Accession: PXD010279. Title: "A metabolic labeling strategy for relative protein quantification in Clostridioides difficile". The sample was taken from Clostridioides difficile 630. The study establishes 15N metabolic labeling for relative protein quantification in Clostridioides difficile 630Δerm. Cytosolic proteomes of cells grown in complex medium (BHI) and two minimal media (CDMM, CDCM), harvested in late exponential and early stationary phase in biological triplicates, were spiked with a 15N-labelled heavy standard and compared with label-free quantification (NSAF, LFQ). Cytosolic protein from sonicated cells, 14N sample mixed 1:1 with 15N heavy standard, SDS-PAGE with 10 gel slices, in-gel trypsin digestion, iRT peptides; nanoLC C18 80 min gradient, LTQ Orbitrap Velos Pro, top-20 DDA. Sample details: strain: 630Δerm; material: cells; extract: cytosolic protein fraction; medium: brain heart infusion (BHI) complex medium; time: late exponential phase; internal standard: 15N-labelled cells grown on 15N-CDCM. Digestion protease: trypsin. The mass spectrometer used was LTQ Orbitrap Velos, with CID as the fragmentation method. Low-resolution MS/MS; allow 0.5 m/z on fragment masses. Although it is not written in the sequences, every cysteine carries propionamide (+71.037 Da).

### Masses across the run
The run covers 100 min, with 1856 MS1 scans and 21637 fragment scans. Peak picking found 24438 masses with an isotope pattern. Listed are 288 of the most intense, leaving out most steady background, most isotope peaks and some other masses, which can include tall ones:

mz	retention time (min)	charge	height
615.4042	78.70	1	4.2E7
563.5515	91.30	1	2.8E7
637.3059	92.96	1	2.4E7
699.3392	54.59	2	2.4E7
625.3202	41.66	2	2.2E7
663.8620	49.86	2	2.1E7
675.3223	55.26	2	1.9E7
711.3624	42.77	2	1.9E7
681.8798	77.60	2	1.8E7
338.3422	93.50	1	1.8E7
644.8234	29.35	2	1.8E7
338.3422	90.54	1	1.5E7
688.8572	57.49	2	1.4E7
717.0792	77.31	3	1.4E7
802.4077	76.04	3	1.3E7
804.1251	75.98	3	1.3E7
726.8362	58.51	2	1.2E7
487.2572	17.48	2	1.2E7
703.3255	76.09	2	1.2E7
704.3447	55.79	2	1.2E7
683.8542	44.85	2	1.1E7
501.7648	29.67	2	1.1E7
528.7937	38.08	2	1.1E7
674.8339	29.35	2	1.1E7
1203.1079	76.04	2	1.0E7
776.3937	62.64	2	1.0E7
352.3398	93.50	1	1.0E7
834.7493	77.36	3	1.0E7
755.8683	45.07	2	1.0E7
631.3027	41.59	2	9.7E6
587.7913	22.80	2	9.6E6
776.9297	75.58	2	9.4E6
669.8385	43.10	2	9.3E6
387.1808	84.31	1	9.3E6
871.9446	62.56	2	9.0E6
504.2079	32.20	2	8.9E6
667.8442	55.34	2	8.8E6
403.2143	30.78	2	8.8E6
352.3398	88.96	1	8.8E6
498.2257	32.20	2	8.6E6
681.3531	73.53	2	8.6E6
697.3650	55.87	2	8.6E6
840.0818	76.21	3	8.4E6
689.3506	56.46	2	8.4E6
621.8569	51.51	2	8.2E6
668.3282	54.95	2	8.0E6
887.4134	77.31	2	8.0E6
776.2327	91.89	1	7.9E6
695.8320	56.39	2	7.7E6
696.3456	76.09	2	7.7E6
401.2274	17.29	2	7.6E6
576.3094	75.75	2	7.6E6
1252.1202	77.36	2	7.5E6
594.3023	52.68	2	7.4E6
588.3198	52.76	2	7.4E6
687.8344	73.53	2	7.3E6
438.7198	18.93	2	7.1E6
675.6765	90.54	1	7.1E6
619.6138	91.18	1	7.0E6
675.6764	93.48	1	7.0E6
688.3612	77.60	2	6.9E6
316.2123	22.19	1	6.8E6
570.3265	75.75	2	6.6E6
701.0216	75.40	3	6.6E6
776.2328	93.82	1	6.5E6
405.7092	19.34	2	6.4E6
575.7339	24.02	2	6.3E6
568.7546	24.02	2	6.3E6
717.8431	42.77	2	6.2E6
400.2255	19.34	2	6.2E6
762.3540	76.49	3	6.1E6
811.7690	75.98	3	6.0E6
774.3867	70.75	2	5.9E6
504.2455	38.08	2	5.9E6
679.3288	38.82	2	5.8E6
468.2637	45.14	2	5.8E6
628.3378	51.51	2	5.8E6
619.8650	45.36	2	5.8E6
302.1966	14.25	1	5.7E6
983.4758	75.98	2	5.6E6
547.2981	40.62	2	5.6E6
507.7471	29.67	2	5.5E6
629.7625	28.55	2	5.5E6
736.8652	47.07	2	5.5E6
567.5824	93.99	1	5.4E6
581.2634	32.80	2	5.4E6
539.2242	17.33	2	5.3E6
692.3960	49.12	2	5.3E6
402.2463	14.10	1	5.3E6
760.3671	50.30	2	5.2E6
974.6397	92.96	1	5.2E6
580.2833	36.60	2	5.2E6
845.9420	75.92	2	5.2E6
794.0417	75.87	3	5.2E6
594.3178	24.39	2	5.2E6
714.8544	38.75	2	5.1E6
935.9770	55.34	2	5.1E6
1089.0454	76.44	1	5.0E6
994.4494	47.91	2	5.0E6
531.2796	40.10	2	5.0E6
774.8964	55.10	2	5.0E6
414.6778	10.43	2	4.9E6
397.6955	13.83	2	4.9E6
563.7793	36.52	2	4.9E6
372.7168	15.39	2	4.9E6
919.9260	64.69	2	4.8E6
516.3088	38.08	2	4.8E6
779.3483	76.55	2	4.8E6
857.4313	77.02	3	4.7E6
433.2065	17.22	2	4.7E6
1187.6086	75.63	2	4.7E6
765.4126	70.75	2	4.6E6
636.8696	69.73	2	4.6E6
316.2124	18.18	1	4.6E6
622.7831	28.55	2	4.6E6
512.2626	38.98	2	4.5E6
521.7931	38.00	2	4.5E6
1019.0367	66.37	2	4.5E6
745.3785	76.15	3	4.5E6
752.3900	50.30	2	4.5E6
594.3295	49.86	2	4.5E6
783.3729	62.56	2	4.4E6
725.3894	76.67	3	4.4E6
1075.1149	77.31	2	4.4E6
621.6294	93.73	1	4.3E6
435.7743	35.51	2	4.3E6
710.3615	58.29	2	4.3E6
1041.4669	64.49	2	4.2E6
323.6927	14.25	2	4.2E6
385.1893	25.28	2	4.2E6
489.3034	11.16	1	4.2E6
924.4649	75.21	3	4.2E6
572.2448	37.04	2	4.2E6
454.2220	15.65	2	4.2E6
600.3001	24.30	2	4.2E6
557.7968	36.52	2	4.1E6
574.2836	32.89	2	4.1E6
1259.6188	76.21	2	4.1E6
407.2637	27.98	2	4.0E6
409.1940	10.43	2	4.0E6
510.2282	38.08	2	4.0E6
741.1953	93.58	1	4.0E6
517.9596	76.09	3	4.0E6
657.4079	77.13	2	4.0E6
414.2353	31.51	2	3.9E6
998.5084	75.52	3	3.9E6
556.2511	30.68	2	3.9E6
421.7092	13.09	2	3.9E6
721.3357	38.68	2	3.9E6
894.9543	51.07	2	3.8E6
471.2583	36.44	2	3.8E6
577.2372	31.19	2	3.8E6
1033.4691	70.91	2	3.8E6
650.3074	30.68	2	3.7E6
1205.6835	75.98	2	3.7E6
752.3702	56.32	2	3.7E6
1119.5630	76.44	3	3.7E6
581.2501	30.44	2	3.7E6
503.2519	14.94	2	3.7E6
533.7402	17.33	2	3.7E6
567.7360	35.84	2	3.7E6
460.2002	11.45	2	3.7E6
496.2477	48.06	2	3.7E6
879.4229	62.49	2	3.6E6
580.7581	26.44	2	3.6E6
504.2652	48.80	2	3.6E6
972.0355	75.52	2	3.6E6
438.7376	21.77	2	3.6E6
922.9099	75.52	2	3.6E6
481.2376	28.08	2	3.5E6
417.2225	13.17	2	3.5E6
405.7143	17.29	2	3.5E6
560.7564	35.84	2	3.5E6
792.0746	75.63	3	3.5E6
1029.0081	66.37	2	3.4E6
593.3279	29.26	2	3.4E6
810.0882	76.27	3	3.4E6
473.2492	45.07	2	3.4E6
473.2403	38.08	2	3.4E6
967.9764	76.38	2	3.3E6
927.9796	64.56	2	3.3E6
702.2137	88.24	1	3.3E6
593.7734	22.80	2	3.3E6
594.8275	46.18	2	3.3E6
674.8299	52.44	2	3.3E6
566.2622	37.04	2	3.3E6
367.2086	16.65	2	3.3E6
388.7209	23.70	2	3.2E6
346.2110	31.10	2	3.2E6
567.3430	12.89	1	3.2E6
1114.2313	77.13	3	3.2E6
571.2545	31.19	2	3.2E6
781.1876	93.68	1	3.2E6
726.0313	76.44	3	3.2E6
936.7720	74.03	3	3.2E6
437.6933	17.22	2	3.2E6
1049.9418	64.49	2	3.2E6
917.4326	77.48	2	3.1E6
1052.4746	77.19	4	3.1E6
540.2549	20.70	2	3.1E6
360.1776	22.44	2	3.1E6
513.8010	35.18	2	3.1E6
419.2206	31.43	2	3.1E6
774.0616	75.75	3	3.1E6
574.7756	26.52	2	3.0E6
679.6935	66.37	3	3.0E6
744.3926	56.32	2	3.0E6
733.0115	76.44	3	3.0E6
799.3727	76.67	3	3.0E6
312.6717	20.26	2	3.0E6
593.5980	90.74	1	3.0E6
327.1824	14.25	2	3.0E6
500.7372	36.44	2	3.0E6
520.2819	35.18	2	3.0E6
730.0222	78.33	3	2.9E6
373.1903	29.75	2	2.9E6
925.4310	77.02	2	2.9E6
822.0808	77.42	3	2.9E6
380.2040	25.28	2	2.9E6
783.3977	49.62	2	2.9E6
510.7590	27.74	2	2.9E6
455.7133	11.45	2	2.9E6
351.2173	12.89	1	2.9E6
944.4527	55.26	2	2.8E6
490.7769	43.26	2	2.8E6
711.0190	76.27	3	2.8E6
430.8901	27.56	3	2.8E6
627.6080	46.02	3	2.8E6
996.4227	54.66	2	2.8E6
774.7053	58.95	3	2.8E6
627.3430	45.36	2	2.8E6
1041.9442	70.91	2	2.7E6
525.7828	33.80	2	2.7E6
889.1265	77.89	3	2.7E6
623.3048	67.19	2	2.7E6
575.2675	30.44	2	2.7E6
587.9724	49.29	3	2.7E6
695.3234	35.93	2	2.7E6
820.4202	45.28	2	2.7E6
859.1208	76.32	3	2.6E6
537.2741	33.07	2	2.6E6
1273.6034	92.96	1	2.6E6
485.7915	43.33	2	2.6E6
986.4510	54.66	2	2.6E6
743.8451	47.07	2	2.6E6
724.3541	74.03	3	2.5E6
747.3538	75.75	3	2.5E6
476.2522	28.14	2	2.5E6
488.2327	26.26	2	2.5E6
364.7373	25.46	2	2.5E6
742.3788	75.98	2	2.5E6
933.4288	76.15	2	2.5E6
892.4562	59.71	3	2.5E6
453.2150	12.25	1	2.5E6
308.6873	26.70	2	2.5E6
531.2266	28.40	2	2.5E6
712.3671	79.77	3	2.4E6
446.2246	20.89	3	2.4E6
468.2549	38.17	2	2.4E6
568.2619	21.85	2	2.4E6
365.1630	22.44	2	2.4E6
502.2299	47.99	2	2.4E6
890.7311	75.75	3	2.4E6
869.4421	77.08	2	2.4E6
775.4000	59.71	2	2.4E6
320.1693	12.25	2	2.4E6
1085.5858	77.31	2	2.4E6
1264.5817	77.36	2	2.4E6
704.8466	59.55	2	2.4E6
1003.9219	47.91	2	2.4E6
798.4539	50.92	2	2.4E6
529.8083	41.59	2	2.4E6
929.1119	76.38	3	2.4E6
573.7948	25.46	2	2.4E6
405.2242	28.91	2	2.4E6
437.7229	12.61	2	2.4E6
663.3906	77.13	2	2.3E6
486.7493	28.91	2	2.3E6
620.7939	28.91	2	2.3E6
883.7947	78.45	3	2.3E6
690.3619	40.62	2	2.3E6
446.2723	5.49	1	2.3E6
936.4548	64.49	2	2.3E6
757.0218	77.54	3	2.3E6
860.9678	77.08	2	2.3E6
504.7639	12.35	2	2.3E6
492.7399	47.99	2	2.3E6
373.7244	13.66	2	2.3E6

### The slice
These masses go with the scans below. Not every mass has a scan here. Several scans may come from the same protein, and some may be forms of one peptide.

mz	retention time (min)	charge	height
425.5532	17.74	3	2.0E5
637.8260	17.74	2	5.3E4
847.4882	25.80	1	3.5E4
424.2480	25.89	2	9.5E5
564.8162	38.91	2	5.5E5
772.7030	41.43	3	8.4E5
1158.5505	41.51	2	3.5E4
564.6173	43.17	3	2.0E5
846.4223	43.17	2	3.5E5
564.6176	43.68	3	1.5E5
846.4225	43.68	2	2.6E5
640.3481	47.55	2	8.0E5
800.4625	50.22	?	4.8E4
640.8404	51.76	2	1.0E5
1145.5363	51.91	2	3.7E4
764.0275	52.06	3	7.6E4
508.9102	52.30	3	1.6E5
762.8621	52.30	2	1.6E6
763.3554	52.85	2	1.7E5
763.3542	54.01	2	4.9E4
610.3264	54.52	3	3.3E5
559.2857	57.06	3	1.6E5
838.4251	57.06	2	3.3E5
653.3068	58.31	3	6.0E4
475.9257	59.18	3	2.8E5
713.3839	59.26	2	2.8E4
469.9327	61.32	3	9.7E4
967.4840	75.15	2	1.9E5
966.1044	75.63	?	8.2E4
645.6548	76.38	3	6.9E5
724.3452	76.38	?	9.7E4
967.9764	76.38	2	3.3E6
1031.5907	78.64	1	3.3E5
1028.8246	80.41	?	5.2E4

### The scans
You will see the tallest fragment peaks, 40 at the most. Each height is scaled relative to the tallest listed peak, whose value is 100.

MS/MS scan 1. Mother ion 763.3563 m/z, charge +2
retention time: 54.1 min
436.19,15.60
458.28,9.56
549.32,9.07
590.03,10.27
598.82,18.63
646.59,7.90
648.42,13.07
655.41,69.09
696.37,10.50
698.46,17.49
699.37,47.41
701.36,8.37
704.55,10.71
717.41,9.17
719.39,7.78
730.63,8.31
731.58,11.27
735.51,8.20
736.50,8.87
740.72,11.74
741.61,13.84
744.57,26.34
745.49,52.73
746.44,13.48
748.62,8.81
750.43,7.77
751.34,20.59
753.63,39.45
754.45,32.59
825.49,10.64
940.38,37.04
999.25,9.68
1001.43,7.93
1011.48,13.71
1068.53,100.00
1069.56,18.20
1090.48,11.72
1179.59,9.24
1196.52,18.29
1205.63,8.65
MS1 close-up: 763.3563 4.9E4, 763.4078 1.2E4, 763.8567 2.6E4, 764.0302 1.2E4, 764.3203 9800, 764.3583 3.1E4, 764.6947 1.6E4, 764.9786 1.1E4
Best hit: SELQGADEFLN(deam)SSK
Confidence: almost certain
Not ruled out: none
Labelled peaks: 1068.53 y10; 655.41 y12²⁺; 940.38 y8; 598.82 y11²⁺; 1196.52 y11; 1069.56 y10 isotope; 436.19 y4; 1011.48 y9; 1090.48 b10; 825.49 y7; 696.37 y6; 458.28 b4; 549.32 y5; 1205.63 b11; 701.36 b7; 646.59 y12-H2O²⁺

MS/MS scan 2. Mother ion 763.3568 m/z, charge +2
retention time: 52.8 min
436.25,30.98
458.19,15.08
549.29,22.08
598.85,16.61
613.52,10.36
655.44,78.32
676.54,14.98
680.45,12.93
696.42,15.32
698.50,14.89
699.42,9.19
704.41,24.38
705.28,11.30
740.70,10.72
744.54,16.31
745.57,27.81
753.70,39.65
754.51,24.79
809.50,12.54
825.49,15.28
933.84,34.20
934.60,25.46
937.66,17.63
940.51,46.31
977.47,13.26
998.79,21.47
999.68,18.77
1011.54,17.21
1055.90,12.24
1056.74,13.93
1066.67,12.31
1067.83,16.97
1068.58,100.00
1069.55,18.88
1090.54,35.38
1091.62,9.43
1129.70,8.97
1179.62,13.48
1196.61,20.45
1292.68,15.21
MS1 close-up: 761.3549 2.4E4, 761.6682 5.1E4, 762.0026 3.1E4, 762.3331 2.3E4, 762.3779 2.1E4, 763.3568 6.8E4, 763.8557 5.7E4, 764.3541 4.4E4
Same precursor as scan 1. The peaks in common include that scan's y6, y7, y8, y9, y10, y11, y11²⁺ and y12²⁺.
Best hit: SELQGADEFLN(deam)SSK
Confidence: highly likely
Not ruled out: none
Labelled peaks: 1068.58 y10; 655.44 y12²⁺; 940.51 y8; 1090.54 b10; 436.25 y4; 549.29 y5; 1196.61 y11; 1069.55 y10 isotope; 1011.54 y9; 598.85 y11²⁺; 696.42 y6; 825.49 y7; 1292.68 b12 or y12-NH3; 458.19 b4; 1179.62 y11-NH3; 977.47 b9; 1091.62 b10 isotope

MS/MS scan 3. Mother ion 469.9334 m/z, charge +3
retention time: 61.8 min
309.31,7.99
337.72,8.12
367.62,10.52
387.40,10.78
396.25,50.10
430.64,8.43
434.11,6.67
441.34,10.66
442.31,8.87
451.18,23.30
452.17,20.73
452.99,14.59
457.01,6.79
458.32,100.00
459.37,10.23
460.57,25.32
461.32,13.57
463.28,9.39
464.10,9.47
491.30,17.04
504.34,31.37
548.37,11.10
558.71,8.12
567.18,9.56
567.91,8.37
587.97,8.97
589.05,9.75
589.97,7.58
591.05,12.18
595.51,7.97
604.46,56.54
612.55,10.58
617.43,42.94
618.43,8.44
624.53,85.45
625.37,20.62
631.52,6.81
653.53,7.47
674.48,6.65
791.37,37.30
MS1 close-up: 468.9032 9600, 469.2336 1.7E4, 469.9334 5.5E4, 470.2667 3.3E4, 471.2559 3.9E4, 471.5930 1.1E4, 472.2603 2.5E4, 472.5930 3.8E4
Best hit: KVYLIGGENSLSK
Confidence: about even
Not ruled out: KVYLIGGENSISK [about even]
Labelled peaks for the leading candidate: 396.25 y8²⁺; 617.43 b5; 791.37 y8; 504.34 b4; 591.05 y11²⁺; 548.37 y5; 367.62 y7²⁺; 464.10 parent-H2O³⁺; 587.97 b11²⁺; 618.43 b5 isotope; 430.64 b8²⁺; 337.72 b6²⁺; 309.31 b5²⁺; 434.11 y4; 674.48 b6

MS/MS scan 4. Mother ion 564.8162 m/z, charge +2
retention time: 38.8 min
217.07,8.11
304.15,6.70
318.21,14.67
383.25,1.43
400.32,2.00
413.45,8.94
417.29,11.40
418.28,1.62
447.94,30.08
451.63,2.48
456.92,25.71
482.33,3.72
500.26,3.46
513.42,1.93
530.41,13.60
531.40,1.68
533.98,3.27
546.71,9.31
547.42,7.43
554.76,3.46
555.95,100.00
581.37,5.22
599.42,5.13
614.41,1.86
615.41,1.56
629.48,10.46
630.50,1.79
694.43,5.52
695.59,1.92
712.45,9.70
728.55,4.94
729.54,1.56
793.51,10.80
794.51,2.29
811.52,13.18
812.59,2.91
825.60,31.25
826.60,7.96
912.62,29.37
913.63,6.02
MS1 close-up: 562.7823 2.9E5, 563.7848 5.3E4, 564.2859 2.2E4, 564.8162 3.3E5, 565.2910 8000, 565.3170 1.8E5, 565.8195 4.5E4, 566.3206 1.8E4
Best hit: TDSPVVLVGNK
Confidence: about even
Not ruled out: TDSPVVIVGNK [about even]
Labelled peaks for the leading candidate: 555.95 parent-H2O²⁺; 825.60 y8; 447.94 y9-H2O²⁺; 912.62 y9; 456.92 y9²⁺; 318.21 y3; 530.41 y5; 811.52 b8; 417.29 y4; 793.51 b8-H2O; 629.48 y6; 712.45 b7; 413.45 y8²⁺; 217.07 b2; 826.60 y8 isotope; 304.15 b3; 913.63 y9 isotope; 694.43 b7-H2O; 581.37 b6-H2O; 599.42 b6; 728.55 y7; 482.33 b5-H2O; 500.26 b5; 812.59 b8 isotope; 695.59 b7-H2O isotope; 630.50 y6 isotope; 531.40 y5 isotope; 418.28 y4 isotope; 729.54 y7 isotope; 383.25 b4-H2O

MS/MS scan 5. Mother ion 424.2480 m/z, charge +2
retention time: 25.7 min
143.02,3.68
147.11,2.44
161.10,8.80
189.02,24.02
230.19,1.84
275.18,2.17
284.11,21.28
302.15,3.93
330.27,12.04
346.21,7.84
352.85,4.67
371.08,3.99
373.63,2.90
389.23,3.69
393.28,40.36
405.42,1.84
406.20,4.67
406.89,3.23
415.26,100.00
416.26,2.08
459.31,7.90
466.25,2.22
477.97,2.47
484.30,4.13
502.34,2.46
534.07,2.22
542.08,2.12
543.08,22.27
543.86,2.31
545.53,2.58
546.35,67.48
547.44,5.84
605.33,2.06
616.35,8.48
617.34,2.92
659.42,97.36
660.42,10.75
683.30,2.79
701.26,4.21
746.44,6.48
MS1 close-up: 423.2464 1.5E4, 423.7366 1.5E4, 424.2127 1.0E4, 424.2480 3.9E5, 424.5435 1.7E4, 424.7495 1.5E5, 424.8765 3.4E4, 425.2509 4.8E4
Best hit: TSISLAQK
Confidence: almost certain
Not ruled out: none
Labelled peaks: 415.26 parent-H2O²⁺; 659.42 y6; 546.35 y5; 189.02 b2; 284.11 b3-H2O; 330.27 y6²⁺; 660.42 y6 isotope; 161.10 a2; 459.31 y4; 346.21 y3; 746.44 y7; 547.44 y5 isotope; 701.26 b7; 484.30 b5-H2O; 302.15 b3; 389.23 b4; 683.30 b7-H2O; 502.34 b5; 147.11 y1; 275.18 y2

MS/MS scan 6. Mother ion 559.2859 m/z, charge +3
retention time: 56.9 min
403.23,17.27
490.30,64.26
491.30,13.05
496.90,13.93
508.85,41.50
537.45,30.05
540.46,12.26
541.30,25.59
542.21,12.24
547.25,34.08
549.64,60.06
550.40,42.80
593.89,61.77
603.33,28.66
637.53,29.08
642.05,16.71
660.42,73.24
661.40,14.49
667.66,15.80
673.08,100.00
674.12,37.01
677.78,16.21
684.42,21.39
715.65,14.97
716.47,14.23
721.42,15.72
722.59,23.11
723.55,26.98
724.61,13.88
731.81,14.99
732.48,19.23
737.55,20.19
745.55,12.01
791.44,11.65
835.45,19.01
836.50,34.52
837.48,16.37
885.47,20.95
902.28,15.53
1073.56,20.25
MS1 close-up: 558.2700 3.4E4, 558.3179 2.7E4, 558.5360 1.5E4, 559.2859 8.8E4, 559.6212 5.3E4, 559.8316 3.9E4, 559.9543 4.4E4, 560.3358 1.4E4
Best hit: NVQTQLSNMGISVER
Confidence: almost certain
Not ruled out: none
Labelled peaks: 660.42 y6; 490.30 y4; 593.89 b11²⁺; 508.85 b9²⁺; 537.45 b10²⁺; 637.53 b12²⁺; 603.33 y5; 684.42 b6; 885.47 b8; 1073.56 b10; 403.23 y3; 731.81 y13²⁺; 661.40 y6 isotope; 496.90 y9²⁺; 491.30 y4 isotope; 791.44 y7

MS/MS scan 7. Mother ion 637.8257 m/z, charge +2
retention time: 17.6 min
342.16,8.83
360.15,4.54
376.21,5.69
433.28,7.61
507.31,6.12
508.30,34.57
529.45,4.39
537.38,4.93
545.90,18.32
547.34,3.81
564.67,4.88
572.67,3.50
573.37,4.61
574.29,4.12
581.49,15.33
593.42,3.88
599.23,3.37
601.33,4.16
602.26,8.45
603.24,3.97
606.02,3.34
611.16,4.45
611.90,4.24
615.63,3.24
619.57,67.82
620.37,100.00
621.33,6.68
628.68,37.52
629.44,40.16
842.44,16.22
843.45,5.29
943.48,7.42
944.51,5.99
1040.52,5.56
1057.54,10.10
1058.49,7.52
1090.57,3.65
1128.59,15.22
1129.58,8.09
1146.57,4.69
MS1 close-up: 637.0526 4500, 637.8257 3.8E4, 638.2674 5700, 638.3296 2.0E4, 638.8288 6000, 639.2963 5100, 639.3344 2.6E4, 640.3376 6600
Best hit: LAGSNRNETNAK
Confidence: almost certain
Not ruled out: none
Labelled peaks: 628.68 parent-H2O²⁺; 508.30 y9-H2O²⁺; 545.90 y10²⁺; 842.44 b8; 581.49 y11²⁺; 1128.59 b11; 1057.54 b10; 1129.58 b11 isotope; 433.28 y4; 1058.49 b10 isotope; 943.48 b9; 1040.52 b10-NH3; 843.45 b8 isotope; 1090.57 y10; 599.23 b6

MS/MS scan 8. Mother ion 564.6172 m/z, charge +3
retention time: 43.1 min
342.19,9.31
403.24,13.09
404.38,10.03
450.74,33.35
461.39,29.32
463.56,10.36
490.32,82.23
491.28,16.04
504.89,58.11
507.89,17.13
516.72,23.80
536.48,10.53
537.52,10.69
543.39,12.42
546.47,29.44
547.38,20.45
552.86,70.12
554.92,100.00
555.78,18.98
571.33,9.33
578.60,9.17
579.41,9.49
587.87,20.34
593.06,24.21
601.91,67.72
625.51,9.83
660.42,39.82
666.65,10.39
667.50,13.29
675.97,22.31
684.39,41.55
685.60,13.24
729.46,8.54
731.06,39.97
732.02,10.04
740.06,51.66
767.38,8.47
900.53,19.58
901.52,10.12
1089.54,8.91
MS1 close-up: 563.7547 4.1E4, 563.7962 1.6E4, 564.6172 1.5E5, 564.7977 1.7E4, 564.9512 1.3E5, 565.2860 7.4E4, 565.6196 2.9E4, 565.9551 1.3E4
Relative to scan 6, this peptide measures about 15.99 Da heavier. Shared peaks include that scan's b6, y3, y4 and y6. Moved by the same mass, divided by the ion's charge: that scan's b9²⁺ to 516.72, b10 to 1089.54, b11²⁺ to 601.91, y9²⁺ to 504.89, y13²⁺ to 740.06.
Best hit: NVQTQLSNM(ox)GISVER
Confidence: almost certain
Not ruled out: none
Labelled peaks: 490.32 y4; 601.91 b11²⁺; 504.89 y9²⁺; 740.06 y13²⁺; 684.39 b6; 731.06 y13-H2O²⁺; 660.42 y6; 461.39 y8²⁺; 593.06 b11-H2O²⁺; 516.72 b9²⁺; 675.97 y12²⁺; 507.89 b9-H2O²⁺; 491.28 y4 isotope; 403.24 y3; 536.48 b10-H2O²⁺; 625.51 y11²⁺; 571.33 b5; 342.19 b3; 1089.54 b10

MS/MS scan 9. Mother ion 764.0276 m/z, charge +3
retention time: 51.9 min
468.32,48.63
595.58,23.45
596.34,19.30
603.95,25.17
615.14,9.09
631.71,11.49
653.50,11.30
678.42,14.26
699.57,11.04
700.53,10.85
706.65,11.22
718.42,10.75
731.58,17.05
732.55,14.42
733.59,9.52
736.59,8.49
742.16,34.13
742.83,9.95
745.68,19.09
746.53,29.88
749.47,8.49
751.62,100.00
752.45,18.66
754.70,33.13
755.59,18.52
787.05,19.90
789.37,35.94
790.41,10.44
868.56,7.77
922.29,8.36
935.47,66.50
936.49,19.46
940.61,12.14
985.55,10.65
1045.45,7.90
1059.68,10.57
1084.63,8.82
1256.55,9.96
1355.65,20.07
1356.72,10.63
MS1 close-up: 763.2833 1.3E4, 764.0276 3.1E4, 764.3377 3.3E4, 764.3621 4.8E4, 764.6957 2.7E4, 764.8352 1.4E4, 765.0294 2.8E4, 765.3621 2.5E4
Best hit: YEVYYAPVVN(deam)GVPQNNSM(ox)TK
Confidence: highly likely
Not ruled out: none
Labelled peaks: 751.62 y14²⁺; 935.47 y8; 468.32 y8²⁺; 789.37 b6; 603.95 y11²⁺; 1355.65 b12; 787.05 y15²⁺; 936.49 y8 isotope; 678.42 b12²⁺; 653.50 y12²⁺; 718.42 b5; 985.55 b8; 1356.72 b12 isotope; 790.41 b6 isotope; 1256.55 b11; 1084.63 b9

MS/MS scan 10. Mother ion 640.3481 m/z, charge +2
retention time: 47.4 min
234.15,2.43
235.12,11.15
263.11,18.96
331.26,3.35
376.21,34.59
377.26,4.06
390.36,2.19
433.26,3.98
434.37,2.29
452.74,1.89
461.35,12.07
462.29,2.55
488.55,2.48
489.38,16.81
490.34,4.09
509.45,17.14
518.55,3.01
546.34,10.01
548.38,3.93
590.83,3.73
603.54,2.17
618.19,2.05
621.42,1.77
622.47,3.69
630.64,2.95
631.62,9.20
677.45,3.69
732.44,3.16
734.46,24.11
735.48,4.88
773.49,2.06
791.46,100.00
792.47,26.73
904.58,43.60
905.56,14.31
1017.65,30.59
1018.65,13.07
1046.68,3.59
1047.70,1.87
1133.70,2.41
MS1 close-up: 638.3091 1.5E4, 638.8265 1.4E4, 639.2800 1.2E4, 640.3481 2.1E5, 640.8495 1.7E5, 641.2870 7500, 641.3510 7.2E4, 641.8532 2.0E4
Best hit: VYLIGGENSLSK
Confidence: about even
Not ruled out: VYLIGGENSISK [about even]
Labelled peaks for the leading candidate: 791.46 y8; 904.58 y9; 376.21 b3; 1017.65 y10; 792.47 y8 isotope; 734.46 y7; 263.11 b2; 509.45 y10²⁺; 489.38 b4; 905.56 y9 isotope; 1018.65 y10 isotope; 461.35 a4; 235.12 a2; 546.34 b5; 631.62 parent-H2O²⁺; 735.48 y7 isotope; 490.34 b4 isotope; 377.26 b3 isotope; 548.38 y5; 590.83 y11²⁺; 677.45 y6; 1046.68 b10; 732.44 b7; 518.55 a5; 234.15 y2; 1133.70 b11; 434.37 y4; 603.54 b6; 773.49 y8-H2O; 1047.70 b10 isotope

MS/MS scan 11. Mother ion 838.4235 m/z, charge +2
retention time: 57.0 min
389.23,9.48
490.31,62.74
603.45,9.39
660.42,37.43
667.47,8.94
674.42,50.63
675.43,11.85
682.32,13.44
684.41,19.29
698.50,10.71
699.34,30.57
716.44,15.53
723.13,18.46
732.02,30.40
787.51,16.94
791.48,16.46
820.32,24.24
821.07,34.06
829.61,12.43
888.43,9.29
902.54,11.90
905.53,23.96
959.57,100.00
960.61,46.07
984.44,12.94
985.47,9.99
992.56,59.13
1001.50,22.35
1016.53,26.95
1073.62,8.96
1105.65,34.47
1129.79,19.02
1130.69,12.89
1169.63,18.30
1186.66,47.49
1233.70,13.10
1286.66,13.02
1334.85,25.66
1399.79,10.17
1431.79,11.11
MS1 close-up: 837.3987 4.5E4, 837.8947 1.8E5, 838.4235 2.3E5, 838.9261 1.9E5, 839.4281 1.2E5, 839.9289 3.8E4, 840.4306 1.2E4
The same neutral mass as scan 6, in a different charge state and at about the same time. Shared peaks include that scan's b6, b10, y4, y5, y6, y7 and y13²⁺.
Best hit: NVQTQLSNMGISVER
Confidence: almost certain
Not ruled out: none
Labelled peaks: 490.31 y4; 992.56 y9; 1186.66 b11; 660.42 y6; 1105.65 y10; 732.02 y13²⁺; 1016.53 b9; 1334.85 y12; 905.53 y8; 684.41 b6; 723.13 y13-H2O²⁺; 1169.63 b11-NH3; 791.48 y7; 1233.70 y11; 829.61 parent-H2O²⁺; 603.45 y5; 888.43 y8-NH3; 1073.62 b10; 667.47 b6-NH3

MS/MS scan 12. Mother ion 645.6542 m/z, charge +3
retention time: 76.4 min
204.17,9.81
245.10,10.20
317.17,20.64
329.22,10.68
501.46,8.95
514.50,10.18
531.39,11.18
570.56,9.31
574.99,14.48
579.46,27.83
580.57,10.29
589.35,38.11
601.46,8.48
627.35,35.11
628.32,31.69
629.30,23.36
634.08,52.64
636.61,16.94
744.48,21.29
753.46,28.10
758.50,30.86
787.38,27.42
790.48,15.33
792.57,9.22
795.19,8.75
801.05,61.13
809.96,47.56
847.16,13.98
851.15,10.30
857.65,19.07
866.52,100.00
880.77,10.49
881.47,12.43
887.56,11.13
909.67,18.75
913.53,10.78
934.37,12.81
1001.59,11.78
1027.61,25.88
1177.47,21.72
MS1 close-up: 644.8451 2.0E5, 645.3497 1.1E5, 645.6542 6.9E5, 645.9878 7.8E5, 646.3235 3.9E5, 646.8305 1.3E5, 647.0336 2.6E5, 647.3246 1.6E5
Best hit: VGGN(deam)GNESAFNELNTLLGK
Confidence: highly likely
Not ruled out: VGGNGN(deam)ESAFNELNTLLGK [less likely]
Labelled peaks for the leading candidate: 866.52 b17²⁺; 801.05 b16-H2O²⁺; 809.96 b16²⁺; 589.35 b12²⁺; 627.35 y6-H2O; 758.50 y7; 753.46 b15²⁺; 787.38 b9; 1177.47 b12; 744.48 b15-H2O²⁺; 317.17 y3; 857.65 b17-H2O²⁺; 909.67 y18-H2O²⁺; 574.99 y10²⁺; 934.37 b10; 1001.59 y9; 531.39 y5; 887.56 y8; 329.22 b4; 204.17 y2; 501.46 y9²⁺; 601.46 y11-H2O²⁺

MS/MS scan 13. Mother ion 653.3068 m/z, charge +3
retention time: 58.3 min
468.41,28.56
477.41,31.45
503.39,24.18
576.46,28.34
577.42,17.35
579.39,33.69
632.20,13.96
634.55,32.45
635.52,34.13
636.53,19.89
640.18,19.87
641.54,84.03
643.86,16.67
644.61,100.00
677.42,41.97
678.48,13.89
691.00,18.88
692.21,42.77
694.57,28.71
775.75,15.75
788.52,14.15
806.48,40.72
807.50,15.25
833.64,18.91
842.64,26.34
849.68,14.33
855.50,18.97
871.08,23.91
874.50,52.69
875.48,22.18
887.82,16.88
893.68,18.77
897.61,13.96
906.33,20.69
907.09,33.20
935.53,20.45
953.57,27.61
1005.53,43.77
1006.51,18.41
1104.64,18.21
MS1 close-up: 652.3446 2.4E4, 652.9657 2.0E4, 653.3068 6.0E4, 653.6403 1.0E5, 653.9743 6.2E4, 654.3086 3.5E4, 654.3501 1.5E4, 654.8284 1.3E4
Best hit: DSEKLDSVMFETDSVGAK
Confidence: almost certain
Not ruled out: none
Labelled peaks: 641.54 b11²⁺; 874.50 b8; 1005.53 b9; 692.21 b12²⁺; 677.42 y7; 806.48 y8; 477.41 y9²⁺; 468.41 y9-H2O²⁺; 576.46 y6; 953.57 y9; 842.64 b15²⁺; 503.39 b9²⁺; 871.08 b16²⁺; 875.48 b8 isotope; 935.53 y9-H2O; 833.64 b15-H2O²⁺; 1006.51 b9 isotope; 807.50 y8 isotope; 897.61 b17-H2O²⁺; 678.48 y7 isotope

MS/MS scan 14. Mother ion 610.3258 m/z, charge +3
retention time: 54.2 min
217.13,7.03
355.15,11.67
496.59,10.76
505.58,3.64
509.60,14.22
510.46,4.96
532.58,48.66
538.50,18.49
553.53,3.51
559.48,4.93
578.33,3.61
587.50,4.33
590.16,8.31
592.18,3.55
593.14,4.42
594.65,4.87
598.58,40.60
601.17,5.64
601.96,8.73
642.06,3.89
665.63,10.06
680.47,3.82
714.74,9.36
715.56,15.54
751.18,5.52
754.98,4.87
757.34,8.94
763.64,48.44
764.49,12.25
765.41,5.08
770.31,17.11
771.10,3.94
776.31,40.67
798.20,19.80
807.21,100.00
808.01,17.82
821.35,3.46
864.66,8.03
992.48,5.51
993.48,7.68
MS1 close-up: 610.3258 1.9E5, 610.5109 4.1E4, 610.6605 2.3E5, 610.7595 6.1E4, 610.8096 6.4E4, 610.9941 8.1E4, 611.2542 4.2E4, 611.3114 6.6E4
Best hit: TDSPVVLVGNKLDESQK
Confidence: about even
Not ruled out: TDSPVVIVGNKLDESQK [about even]
Labelled peaks for the leading candidate: 807.21 y15²⁺; 763.64 y14²⁺; 798.20 y15-H2O²⁺; 538.50 y15³⁺; 509.60 y14³⁺ or y9²⁺; 665.63 y12²⁺; 714.74 y13²⁺; 864.66 y16²⁺; 217.13 b2; 559.48 y10²⁺

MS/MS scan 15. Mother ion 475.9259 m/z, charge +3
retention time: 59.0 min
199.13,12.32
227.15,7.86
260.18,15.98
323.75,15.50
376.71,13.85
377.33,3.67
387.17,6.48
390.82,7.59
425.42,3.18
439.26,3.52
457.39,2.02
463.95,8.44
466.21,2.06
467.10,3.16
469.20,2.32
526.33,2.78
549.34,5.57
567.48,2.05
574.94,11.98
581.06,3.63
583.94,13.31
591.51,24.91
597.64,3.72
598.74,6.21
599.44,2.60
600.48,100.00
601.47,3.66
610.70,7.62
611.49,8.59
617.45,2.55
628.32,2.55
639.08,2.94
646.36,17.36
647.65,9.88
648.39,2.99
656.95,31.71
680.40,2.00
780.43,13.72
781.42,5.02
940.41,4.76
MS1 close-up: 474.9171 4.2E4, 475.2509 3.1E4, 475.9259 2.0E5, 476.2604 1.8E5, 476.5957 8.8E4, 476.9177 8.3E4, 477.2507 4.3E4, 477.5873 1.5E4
Best hit: IIDKFYPSSDLK
Confidence: almost certain
Not ruled out: none
Labelled peaks: 600.48 y10²⁺; 656.95 y11²⁺; 591.51 y10-H2O²⁺; 646.36 y6; 260.18 y2; 323.75 y6²⁺; 780.43 b6; 583.94 b10²⁺; 199.13 a2; 574.94 b10-H2O²⁺; 227.15 b2; 390.82 b6²⁺; 549.34 y5; 781.42 b6 isotope; 439.26 b7²⁺; 526.33 b9²⁺; 599.44 b5-H2O; 617.45 b5; 628.32 y6-H2O

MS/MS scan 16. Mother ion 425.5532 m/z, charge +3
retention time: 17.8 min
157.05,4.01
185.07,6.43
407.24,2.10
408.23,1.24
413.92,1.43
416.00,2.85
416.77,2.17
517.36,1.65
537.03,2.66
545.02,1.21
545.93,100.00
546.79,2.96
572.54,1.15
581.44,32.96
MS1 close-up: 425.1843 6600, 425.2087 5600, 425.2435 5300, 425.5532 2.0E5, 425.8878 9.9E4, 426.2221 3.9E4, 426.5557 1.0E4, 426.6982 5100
Best hit: LAGSNRNETNAK
Confidence: highly likely
Not ruled out: none
Labelled peaks: 545.93 y10²⁺; 581.44 y11²⁺; 185.07 b2; 157.05 a2

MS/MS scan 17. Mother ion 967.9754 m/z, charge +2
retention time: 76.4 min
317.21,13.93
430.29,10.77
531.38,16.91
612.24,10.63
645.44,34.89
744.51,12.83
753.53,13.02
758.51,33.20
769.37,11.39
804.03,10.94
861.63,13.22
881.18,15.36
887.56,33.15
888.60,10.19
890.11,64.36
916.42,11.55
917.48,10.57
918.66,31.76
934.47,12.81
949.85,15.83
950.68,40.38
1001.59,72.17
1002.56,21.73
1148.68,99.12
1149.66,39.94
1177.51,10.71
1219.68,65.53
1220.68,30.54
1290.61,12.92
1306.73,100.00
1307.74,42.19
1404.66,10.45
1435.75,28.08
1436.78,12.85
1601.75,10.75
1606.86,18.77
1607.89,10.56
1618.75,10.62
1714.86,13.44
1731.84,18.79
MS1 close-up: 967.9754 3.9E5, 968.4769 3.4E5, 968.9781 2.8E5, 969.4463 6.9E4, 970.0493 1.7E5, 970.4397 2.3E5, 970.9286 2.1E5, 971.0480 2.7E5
The same neutral mass as scan 12, at another charge and at about the same time. Recurring here: scan 12's b10, b12, y3, y5, y7, y8 and y9.
Best hit: VGGN(deam)GNESAFNELNTLLGK
Confidence: highly likely
Not ruled out: none
Labelled peaks: 1306.73 y12; 1148.68 y10; 1001.59 y9; 1219.68 y11; 890.11 y17²⁺; 1307.74 y12 isotope; 1149.66 y10 isotope; 645.44 y6; 758.51 y7; 887.56 y8; 918.66 y18²⁺; 1220.68 y11 isotope; 1435.75 y13; 1002.56 y9 isotope; 1731.84 b17; 1606.86 y15; 531.38 y5; 881.18 y17-H2O²⁺; 317.21 y3; 1714.86 b17-NH3; 861.63 y16²⁺; 1290.61 b13; 1436.78 y13 isotope; 934.47 b10; 916.42 b10-H2O; 769.37 b9-H2O; 804.03 y15²⁺; 430.29 y4; 1601.75 b16-NH3; 1177.51 b12; 612.24 b7-NH3; 1618.75 b16; 1607.89 y15 isotope; 1404.66 b14; 888.60 y8 isotope

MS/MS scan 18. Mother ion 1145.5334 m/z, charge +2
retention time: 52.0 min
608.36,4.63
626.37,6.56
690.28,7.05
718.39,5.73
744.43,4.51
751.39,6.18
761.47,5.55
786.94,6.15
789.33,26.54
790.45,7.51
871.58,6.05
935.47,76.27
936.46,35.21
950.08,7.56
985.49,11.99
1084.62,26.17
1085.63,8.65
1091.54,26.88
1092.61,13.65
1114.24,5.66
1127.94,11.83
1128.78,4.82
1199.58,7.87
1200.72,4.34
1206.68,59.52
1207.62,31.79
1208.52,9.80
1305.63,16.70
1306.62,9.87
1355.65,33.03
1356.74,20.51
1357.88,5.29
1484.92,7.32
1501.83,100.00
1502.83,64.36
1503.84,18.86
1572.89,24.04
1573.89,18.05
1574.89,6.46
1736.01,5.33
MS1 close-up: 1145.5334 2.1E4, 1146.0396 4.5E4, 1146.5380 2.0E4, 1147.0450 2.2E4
The same neutral mass as scan 9, in a different charge state and at about the same time. Recurring here: scan 9's b5, b6, b8, b9, b12, y8, y14²⁺ and y15²⁺.
Best hit: YEVYYAPVVN(deam)GVPQNNSM(ox)TK
Confidence: highly likely
Not ruled out: none
Labelled peaks: 1501.83 y14; 935.47 y8; 1502.83 y14 isotope; 1206.68 y11; 936.46 y8 isotope; 1355.65 b12; 1207.62 y11 isotope; 1091.54 y10; 789.33 b6; 1084.62 b9; 1572.89 y15; 1356.74 b12 isotope; 1573.89 y15 isotope; 1305.63 y12; 1092.61 y10 isotope; 985.49 b8; 1306.62 y12 isotope; 1085.63 b9 isotope; 1199.58 b10; 950.08 y17²⁺; 790.45 b6 isotope; 690.28 a5; 751.39 y14²⁺; 786.94 y15²⁺; 718.39 b5; 761.47 a6; 1736.01 y16; 1200.72 b10 isotope

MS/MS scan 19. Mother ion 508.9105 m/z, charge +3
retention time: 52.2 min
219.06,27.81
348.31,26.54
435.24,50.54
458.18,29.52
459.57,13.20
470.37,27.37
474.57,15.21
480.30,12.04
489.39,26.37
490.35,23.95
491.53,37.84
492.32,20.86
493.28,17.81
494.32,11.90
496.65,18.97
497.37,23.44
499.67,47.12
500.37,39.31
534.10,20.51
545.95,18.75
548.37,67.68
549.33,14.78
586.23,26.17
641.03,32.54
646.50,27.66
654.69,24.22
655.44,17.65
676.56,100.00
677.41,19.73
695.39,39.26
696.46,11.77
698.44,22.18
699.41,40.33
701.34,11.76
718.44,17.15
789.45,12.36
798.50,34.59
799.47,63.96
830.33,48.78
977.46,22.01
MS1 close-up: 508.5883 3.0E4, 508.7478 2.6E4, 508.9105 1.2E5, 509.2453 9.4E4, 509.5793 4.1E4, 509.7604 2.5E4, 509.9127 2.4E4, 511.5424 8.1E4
Best hit: SELQGADEFLNSSK
Confidence: almost certain
Not ruled out: none
Labelled peaks: 548.37 y5; 435.24 y4; 830.33 b8; 695.39 y6; 458.18 b4; 646.50 b12²⁺; 470.37 y8²⁺; 348.31 y6²⁺; 489.39 b9²⁺; 586.23 b6; 654.69 y12²⁺; 977.46 b9; 545.95 b10²⁺; 549.33 y5 isotope; 480.30 b9-H2O²⁺; 696.46 y6 isotope; 701.34 b7

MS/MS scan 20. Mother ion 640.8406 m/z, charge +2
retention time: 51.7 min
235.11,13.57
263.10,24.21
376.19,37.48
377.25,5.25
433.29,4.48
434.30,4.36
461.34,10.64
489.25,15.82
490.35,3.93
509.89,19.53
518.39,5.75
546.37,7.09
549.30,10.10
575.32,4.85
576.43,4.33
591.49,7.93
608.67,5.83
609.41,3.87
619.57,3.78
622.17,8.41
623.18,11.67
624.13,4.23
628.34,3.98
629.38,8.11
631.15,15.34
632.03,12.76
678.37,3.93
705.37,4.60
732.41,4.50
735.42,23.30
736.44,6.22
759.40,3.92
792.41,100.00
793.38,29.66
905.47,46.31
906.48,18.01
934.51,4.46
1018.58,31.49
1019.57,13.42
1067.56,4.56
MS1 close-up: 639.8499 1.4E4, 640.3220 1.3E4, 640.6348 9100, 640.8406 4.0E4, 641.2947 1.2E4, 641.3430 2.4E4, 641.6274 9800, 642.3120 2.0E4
Best hit: VYLIGGEDSLSK
Confidence: highly likely
Not ruled out: none
Labelled peaks: 792.41 y8; 905.47 y9; 376.19 b3; 1018.58 y10; 793.38 y8 isotope; 263.10 b2; 735.42 y7; 509.89 y10²⁺; 906.48 y9 isotope; 489.25 b4; 235.11 a2; 1019.57 y10 isotope; 461.34 a4; 549.30 y5; 591.49 y11²⁺; 546.37 b5; 736.44 y7 isotope; 518.39 a5; 377.25 b3 isotope; 575.32 a6; 732.41 b7; 934.51 b9; 434.30 y4; 490.35 b4 isotope; 678.37 y6

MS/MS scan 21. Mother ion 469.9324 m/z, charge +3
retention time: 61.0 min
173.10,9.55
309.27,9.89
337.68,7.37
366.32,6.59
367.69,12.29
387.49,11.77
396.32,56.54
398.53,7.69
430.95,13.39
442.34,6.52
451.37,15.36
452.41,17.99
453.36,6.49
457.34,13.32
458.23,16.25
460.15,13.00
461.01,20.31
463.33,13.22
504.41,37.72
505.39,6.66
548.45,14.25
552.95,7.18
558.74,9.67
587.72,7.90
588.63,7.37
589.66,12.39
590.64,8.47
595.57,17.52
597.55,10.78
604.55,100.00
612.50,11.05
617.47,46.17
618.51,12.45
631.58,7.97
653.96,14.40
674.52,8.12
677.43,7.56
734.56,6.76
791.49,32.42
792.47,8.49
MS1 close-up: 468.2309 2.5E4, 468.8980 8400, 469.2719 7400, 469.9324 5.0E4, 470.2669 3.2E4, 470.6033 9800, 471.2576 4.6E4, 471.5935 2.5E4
Best hit: KVYLIGGENSLSK
Confidence: about even
Not ruled out: KVYLIGGENSISK [about even]
Labelled peaks for the leading candidate: 396.32 y8²⁺; 617.47 b5; 504.41 b4; 791.49 y8; 548.45 y5; 430.95 b8²⁺; 618.51 b5 isotope; 367.69 y7²⁺; 387.49 y8-H2O²⁺; 309.27 b5²⁺; 792.47 y8 isotope; 674.52 b6; 677.43 y6; 337.68 b6²⁺; 734.56 y7; 505.39 b4 isotope; 366.32 b7²⁺

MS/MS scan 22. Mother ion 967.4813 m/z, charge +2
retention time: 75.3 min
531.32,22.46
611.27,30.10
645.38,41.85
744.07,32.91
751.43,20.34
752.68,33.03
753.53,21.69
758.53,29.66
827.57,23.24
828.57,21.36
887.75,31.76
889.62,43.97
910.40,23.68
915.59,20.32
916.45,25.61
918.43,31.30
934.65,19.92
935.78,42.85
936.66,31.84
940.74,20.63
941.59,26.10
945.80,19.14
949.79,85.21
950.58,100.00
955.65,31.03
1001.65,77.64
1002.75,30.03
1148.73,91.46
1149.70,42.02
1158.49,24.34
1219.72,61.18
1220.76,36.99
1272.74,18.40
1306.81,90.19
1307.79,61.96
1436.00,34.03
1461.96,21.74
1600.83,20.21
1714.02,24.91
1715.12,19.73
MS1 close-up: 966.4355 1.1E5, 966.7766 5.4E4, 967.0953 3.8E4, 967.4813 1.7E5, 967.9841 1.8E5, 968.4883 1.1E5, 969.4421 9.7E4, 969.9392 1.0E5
Against scan 17, the neutral mass is about 0.99 Da lighter. Recurring here: scan 17's y8, y9, y10, y11, y12, y13, y17²⁺ and y18²⁺.
Best hit: VGGNGNESAFNELNTLLGK
Confidence: almost certain
Not ruled out: none
Labelled peaks: 1148.73 y10; 1306.81 y12; 1001.65 y9; 1307.79 y12 isotope; 1219.72 y11; 889.62 y17²⁺; 1149.70 y10 isotope; 645.38 y6; 1220.76 y11 isotope; 1436.00 y13; 887.75 y8; 918.43 y18²⁺; 611.27 b7-NH3; 1002.75 y9 isotope; 758.53 y7; 916.45 b10-NH3; 1714.02 b17-NH3; 1158.49 b12-H2O; 531.32 y5; 915.59 b10-H2O; 1600.83 b16-NH3; 1715.12 b17-NH3 isotope; 1272.74 b13-NH3

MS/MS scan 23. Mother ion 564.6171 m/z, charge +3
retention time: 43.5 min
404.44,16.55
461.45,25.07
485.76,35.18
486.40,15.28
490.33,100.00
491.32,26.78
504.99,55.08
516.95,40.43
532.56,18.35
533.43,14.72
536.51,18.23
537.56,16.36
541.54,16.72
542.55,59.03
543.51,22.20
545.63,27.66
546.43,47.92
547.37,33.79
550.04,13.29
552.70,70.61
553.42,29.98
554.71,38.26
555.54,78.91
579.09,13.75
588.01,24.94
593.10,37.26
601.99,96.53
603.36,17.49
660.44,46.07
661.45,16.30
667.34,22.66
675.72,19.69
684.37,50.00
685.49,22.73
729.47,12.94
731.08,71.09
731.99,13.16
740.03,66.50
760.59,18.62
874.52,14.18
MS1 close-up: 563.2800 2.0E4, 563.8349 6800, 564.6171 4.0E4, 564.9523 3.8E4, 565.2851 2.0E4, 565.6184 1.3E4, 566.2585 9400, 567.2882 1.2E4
The same precursor as scan 8 and at about the same time. The peaks in common include that scan's b6, b9²⁺, b11²⁺, y4, y6, y8²⁺, y9²⁺ and y13²⁺.
Best hit: NVQTQLSNM(ox)GISVER
Confidence: almost certain
Not ruled out: none
Labelled peaks: 490.33 y4; 601.99 b11²⁺; 740.03 y13²⁺; 504.99 y9²⁺; 684.37 b6; 660.44 y6; 516.95 b9²⁺; 553.42 b5-H2O; 545.63 b10²⁺; 491.32 y4 isotope; 461.45 y8²⁺; 685.49 b6 isotope; 536.51 b10-H2O²⁺; 603.36 y5; 404.44 y7²⁺; 661.45 y6 isotope

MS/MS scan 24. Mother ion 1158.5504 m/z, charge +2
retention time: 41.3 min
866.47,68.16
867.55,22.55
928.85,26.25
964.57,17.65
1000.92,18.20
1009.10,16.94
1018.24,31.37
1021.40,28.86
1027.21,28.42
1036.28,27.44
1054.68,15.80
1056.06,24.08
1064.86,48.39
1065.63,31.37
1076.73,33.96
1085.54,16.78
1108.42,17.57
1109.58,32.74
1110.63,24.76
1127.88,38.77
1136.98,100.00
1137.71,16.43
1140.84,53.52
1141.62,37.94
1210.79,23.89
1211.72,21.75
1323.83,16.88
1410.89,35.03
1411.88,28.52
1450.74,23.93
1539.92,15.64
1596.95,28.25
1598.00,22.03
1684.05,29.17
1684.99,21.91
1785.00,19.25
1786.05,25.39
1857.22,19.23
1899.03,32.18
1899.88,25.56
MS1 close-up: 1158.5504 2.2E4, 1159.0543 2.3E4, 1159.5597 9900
Best hit: TSSGQATSGESLTGADRYETAVK
Confidence: almost certain
Not ruled out: none
Labelled peaks: 866.47 y7; 1064.86 y21²⁺; 1410.89 y13; 1109.58 y10; 1899.03 b19; 1684.05 y16; 1021.40 y20²⁺; 1411.88 y13 isotope; 1596.95 y15; 1036.28 b21²⁺; 928.85 y18²⁺; 1899.88 b19 isotope; 1786.05 y17 isotope; 1110.63 y10 isotope; 1450.74 b16; 1210.79 y11; 867.55 y7 isotope; 1598.00 y15 isotope; 1684.99 y16 isotope; 1211.72 y11 isotope; 1785.00 y17; 964.57 y8-NH3; 1108.42 y22²⁺; 1323.83 y12; 1539.92 y14

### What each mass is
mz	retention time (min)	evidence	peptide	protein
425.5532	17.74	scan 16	LAGSNRNETNAK	cwp84
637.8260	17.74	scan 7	LAGSNRNETNAK	cwp84
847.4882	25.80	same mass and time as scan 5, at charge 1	TSISLAQK	cwp84
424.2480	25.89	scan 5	TSISLAQK	cwp84
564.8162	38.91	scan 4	TDSPVVLVGNK (I or L uncertain)	cwp84
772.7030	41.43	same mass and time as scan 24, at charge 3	TSSGQATSGESLTGADRYETAVK	cwp84
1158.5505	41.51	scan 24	TSSGQATSGESLTGADRYETAVK	cwp84
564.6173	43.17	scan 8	NVQTQLSNM(ox)GISVER	cwp84
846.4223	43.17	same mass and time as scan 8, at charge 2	NVQTQLSNM(ox)GISVER	cwp84
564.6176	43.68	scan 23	NVQTQLSNM(ox)GISVER	cwp84
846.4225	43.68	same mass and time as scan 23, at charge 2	NVQTQLSNM(ox)GISVER	cwp84
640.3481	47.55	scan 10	VYLIGGENSLSK (I or L uncertain)	cwp84
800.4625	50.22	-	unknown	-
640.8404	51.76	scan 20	VYLIGGEDSLSK	cwp84 (or a close relative)
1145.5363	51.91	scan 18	YEVYYAPVVN(deam)GVPQNNSM(ox)TK	cwp84
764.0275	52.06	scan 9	YEVYYAPVVN(deam)GVPQNNSM(ox)TK	cwp84
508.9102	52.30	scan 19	SELQGADEFLNSSK	cwp84
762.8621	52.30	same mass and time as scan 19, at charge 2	SELQGADEFLNSSK	cwp84
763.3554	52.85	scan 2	SELQGADEFLN(deam)SSK	cwp84
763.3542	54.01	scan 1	SELQGADEFLN(deam)SSK	cwp84
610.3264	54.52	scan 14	TDSPVVLVGNKLDESQK (I or L uncertain)	cwp84
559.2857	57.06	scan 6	NVQTQLSNMGISVER	cwp84
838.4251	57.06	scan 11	NVQTQLSNMGISVER	cwp84
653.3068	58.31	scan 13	DSEKLDSVMFETDSVGAK	cwp84
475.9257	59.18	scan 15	IIDKFYPSSDLK	cwp84
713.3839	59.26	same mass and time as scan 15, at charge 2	IIDKFYPSSDLK	cwp84
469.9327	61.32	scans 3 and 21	KVYLIGGENSLSK (I or L uncertain)	cwp84
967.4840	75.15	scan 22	VGGNGNESAFNELNTLLGK	cwp84
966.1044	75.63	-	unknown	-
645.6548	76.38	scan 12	VGGN(deam)GNESAFNELNTLLGK (site uncertain)	cwp84
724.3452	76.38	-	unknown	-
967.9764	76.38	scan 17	VGGN(deam)GNESAFNELNTLLGK	cwp84
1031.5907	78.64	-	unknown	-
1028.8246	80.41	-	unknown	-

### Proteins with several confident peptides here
- Scans 1, 2, 3, 4, 5, 6, 7, 8, 9, 10, 11, 12, 13, 14, 15, 16, 17, 18, 19, 20, 21, 22, 23 and 24: 14 peptides of Cell surface protein cwp84 (cwp84, Q183M1). These scans cover residues 363-400, 496-518, 578-605, 614-621, 664-677, 704-727, 755-771 and 785-803 of its 803 residues. 1 of the peptides could also come from a close relative.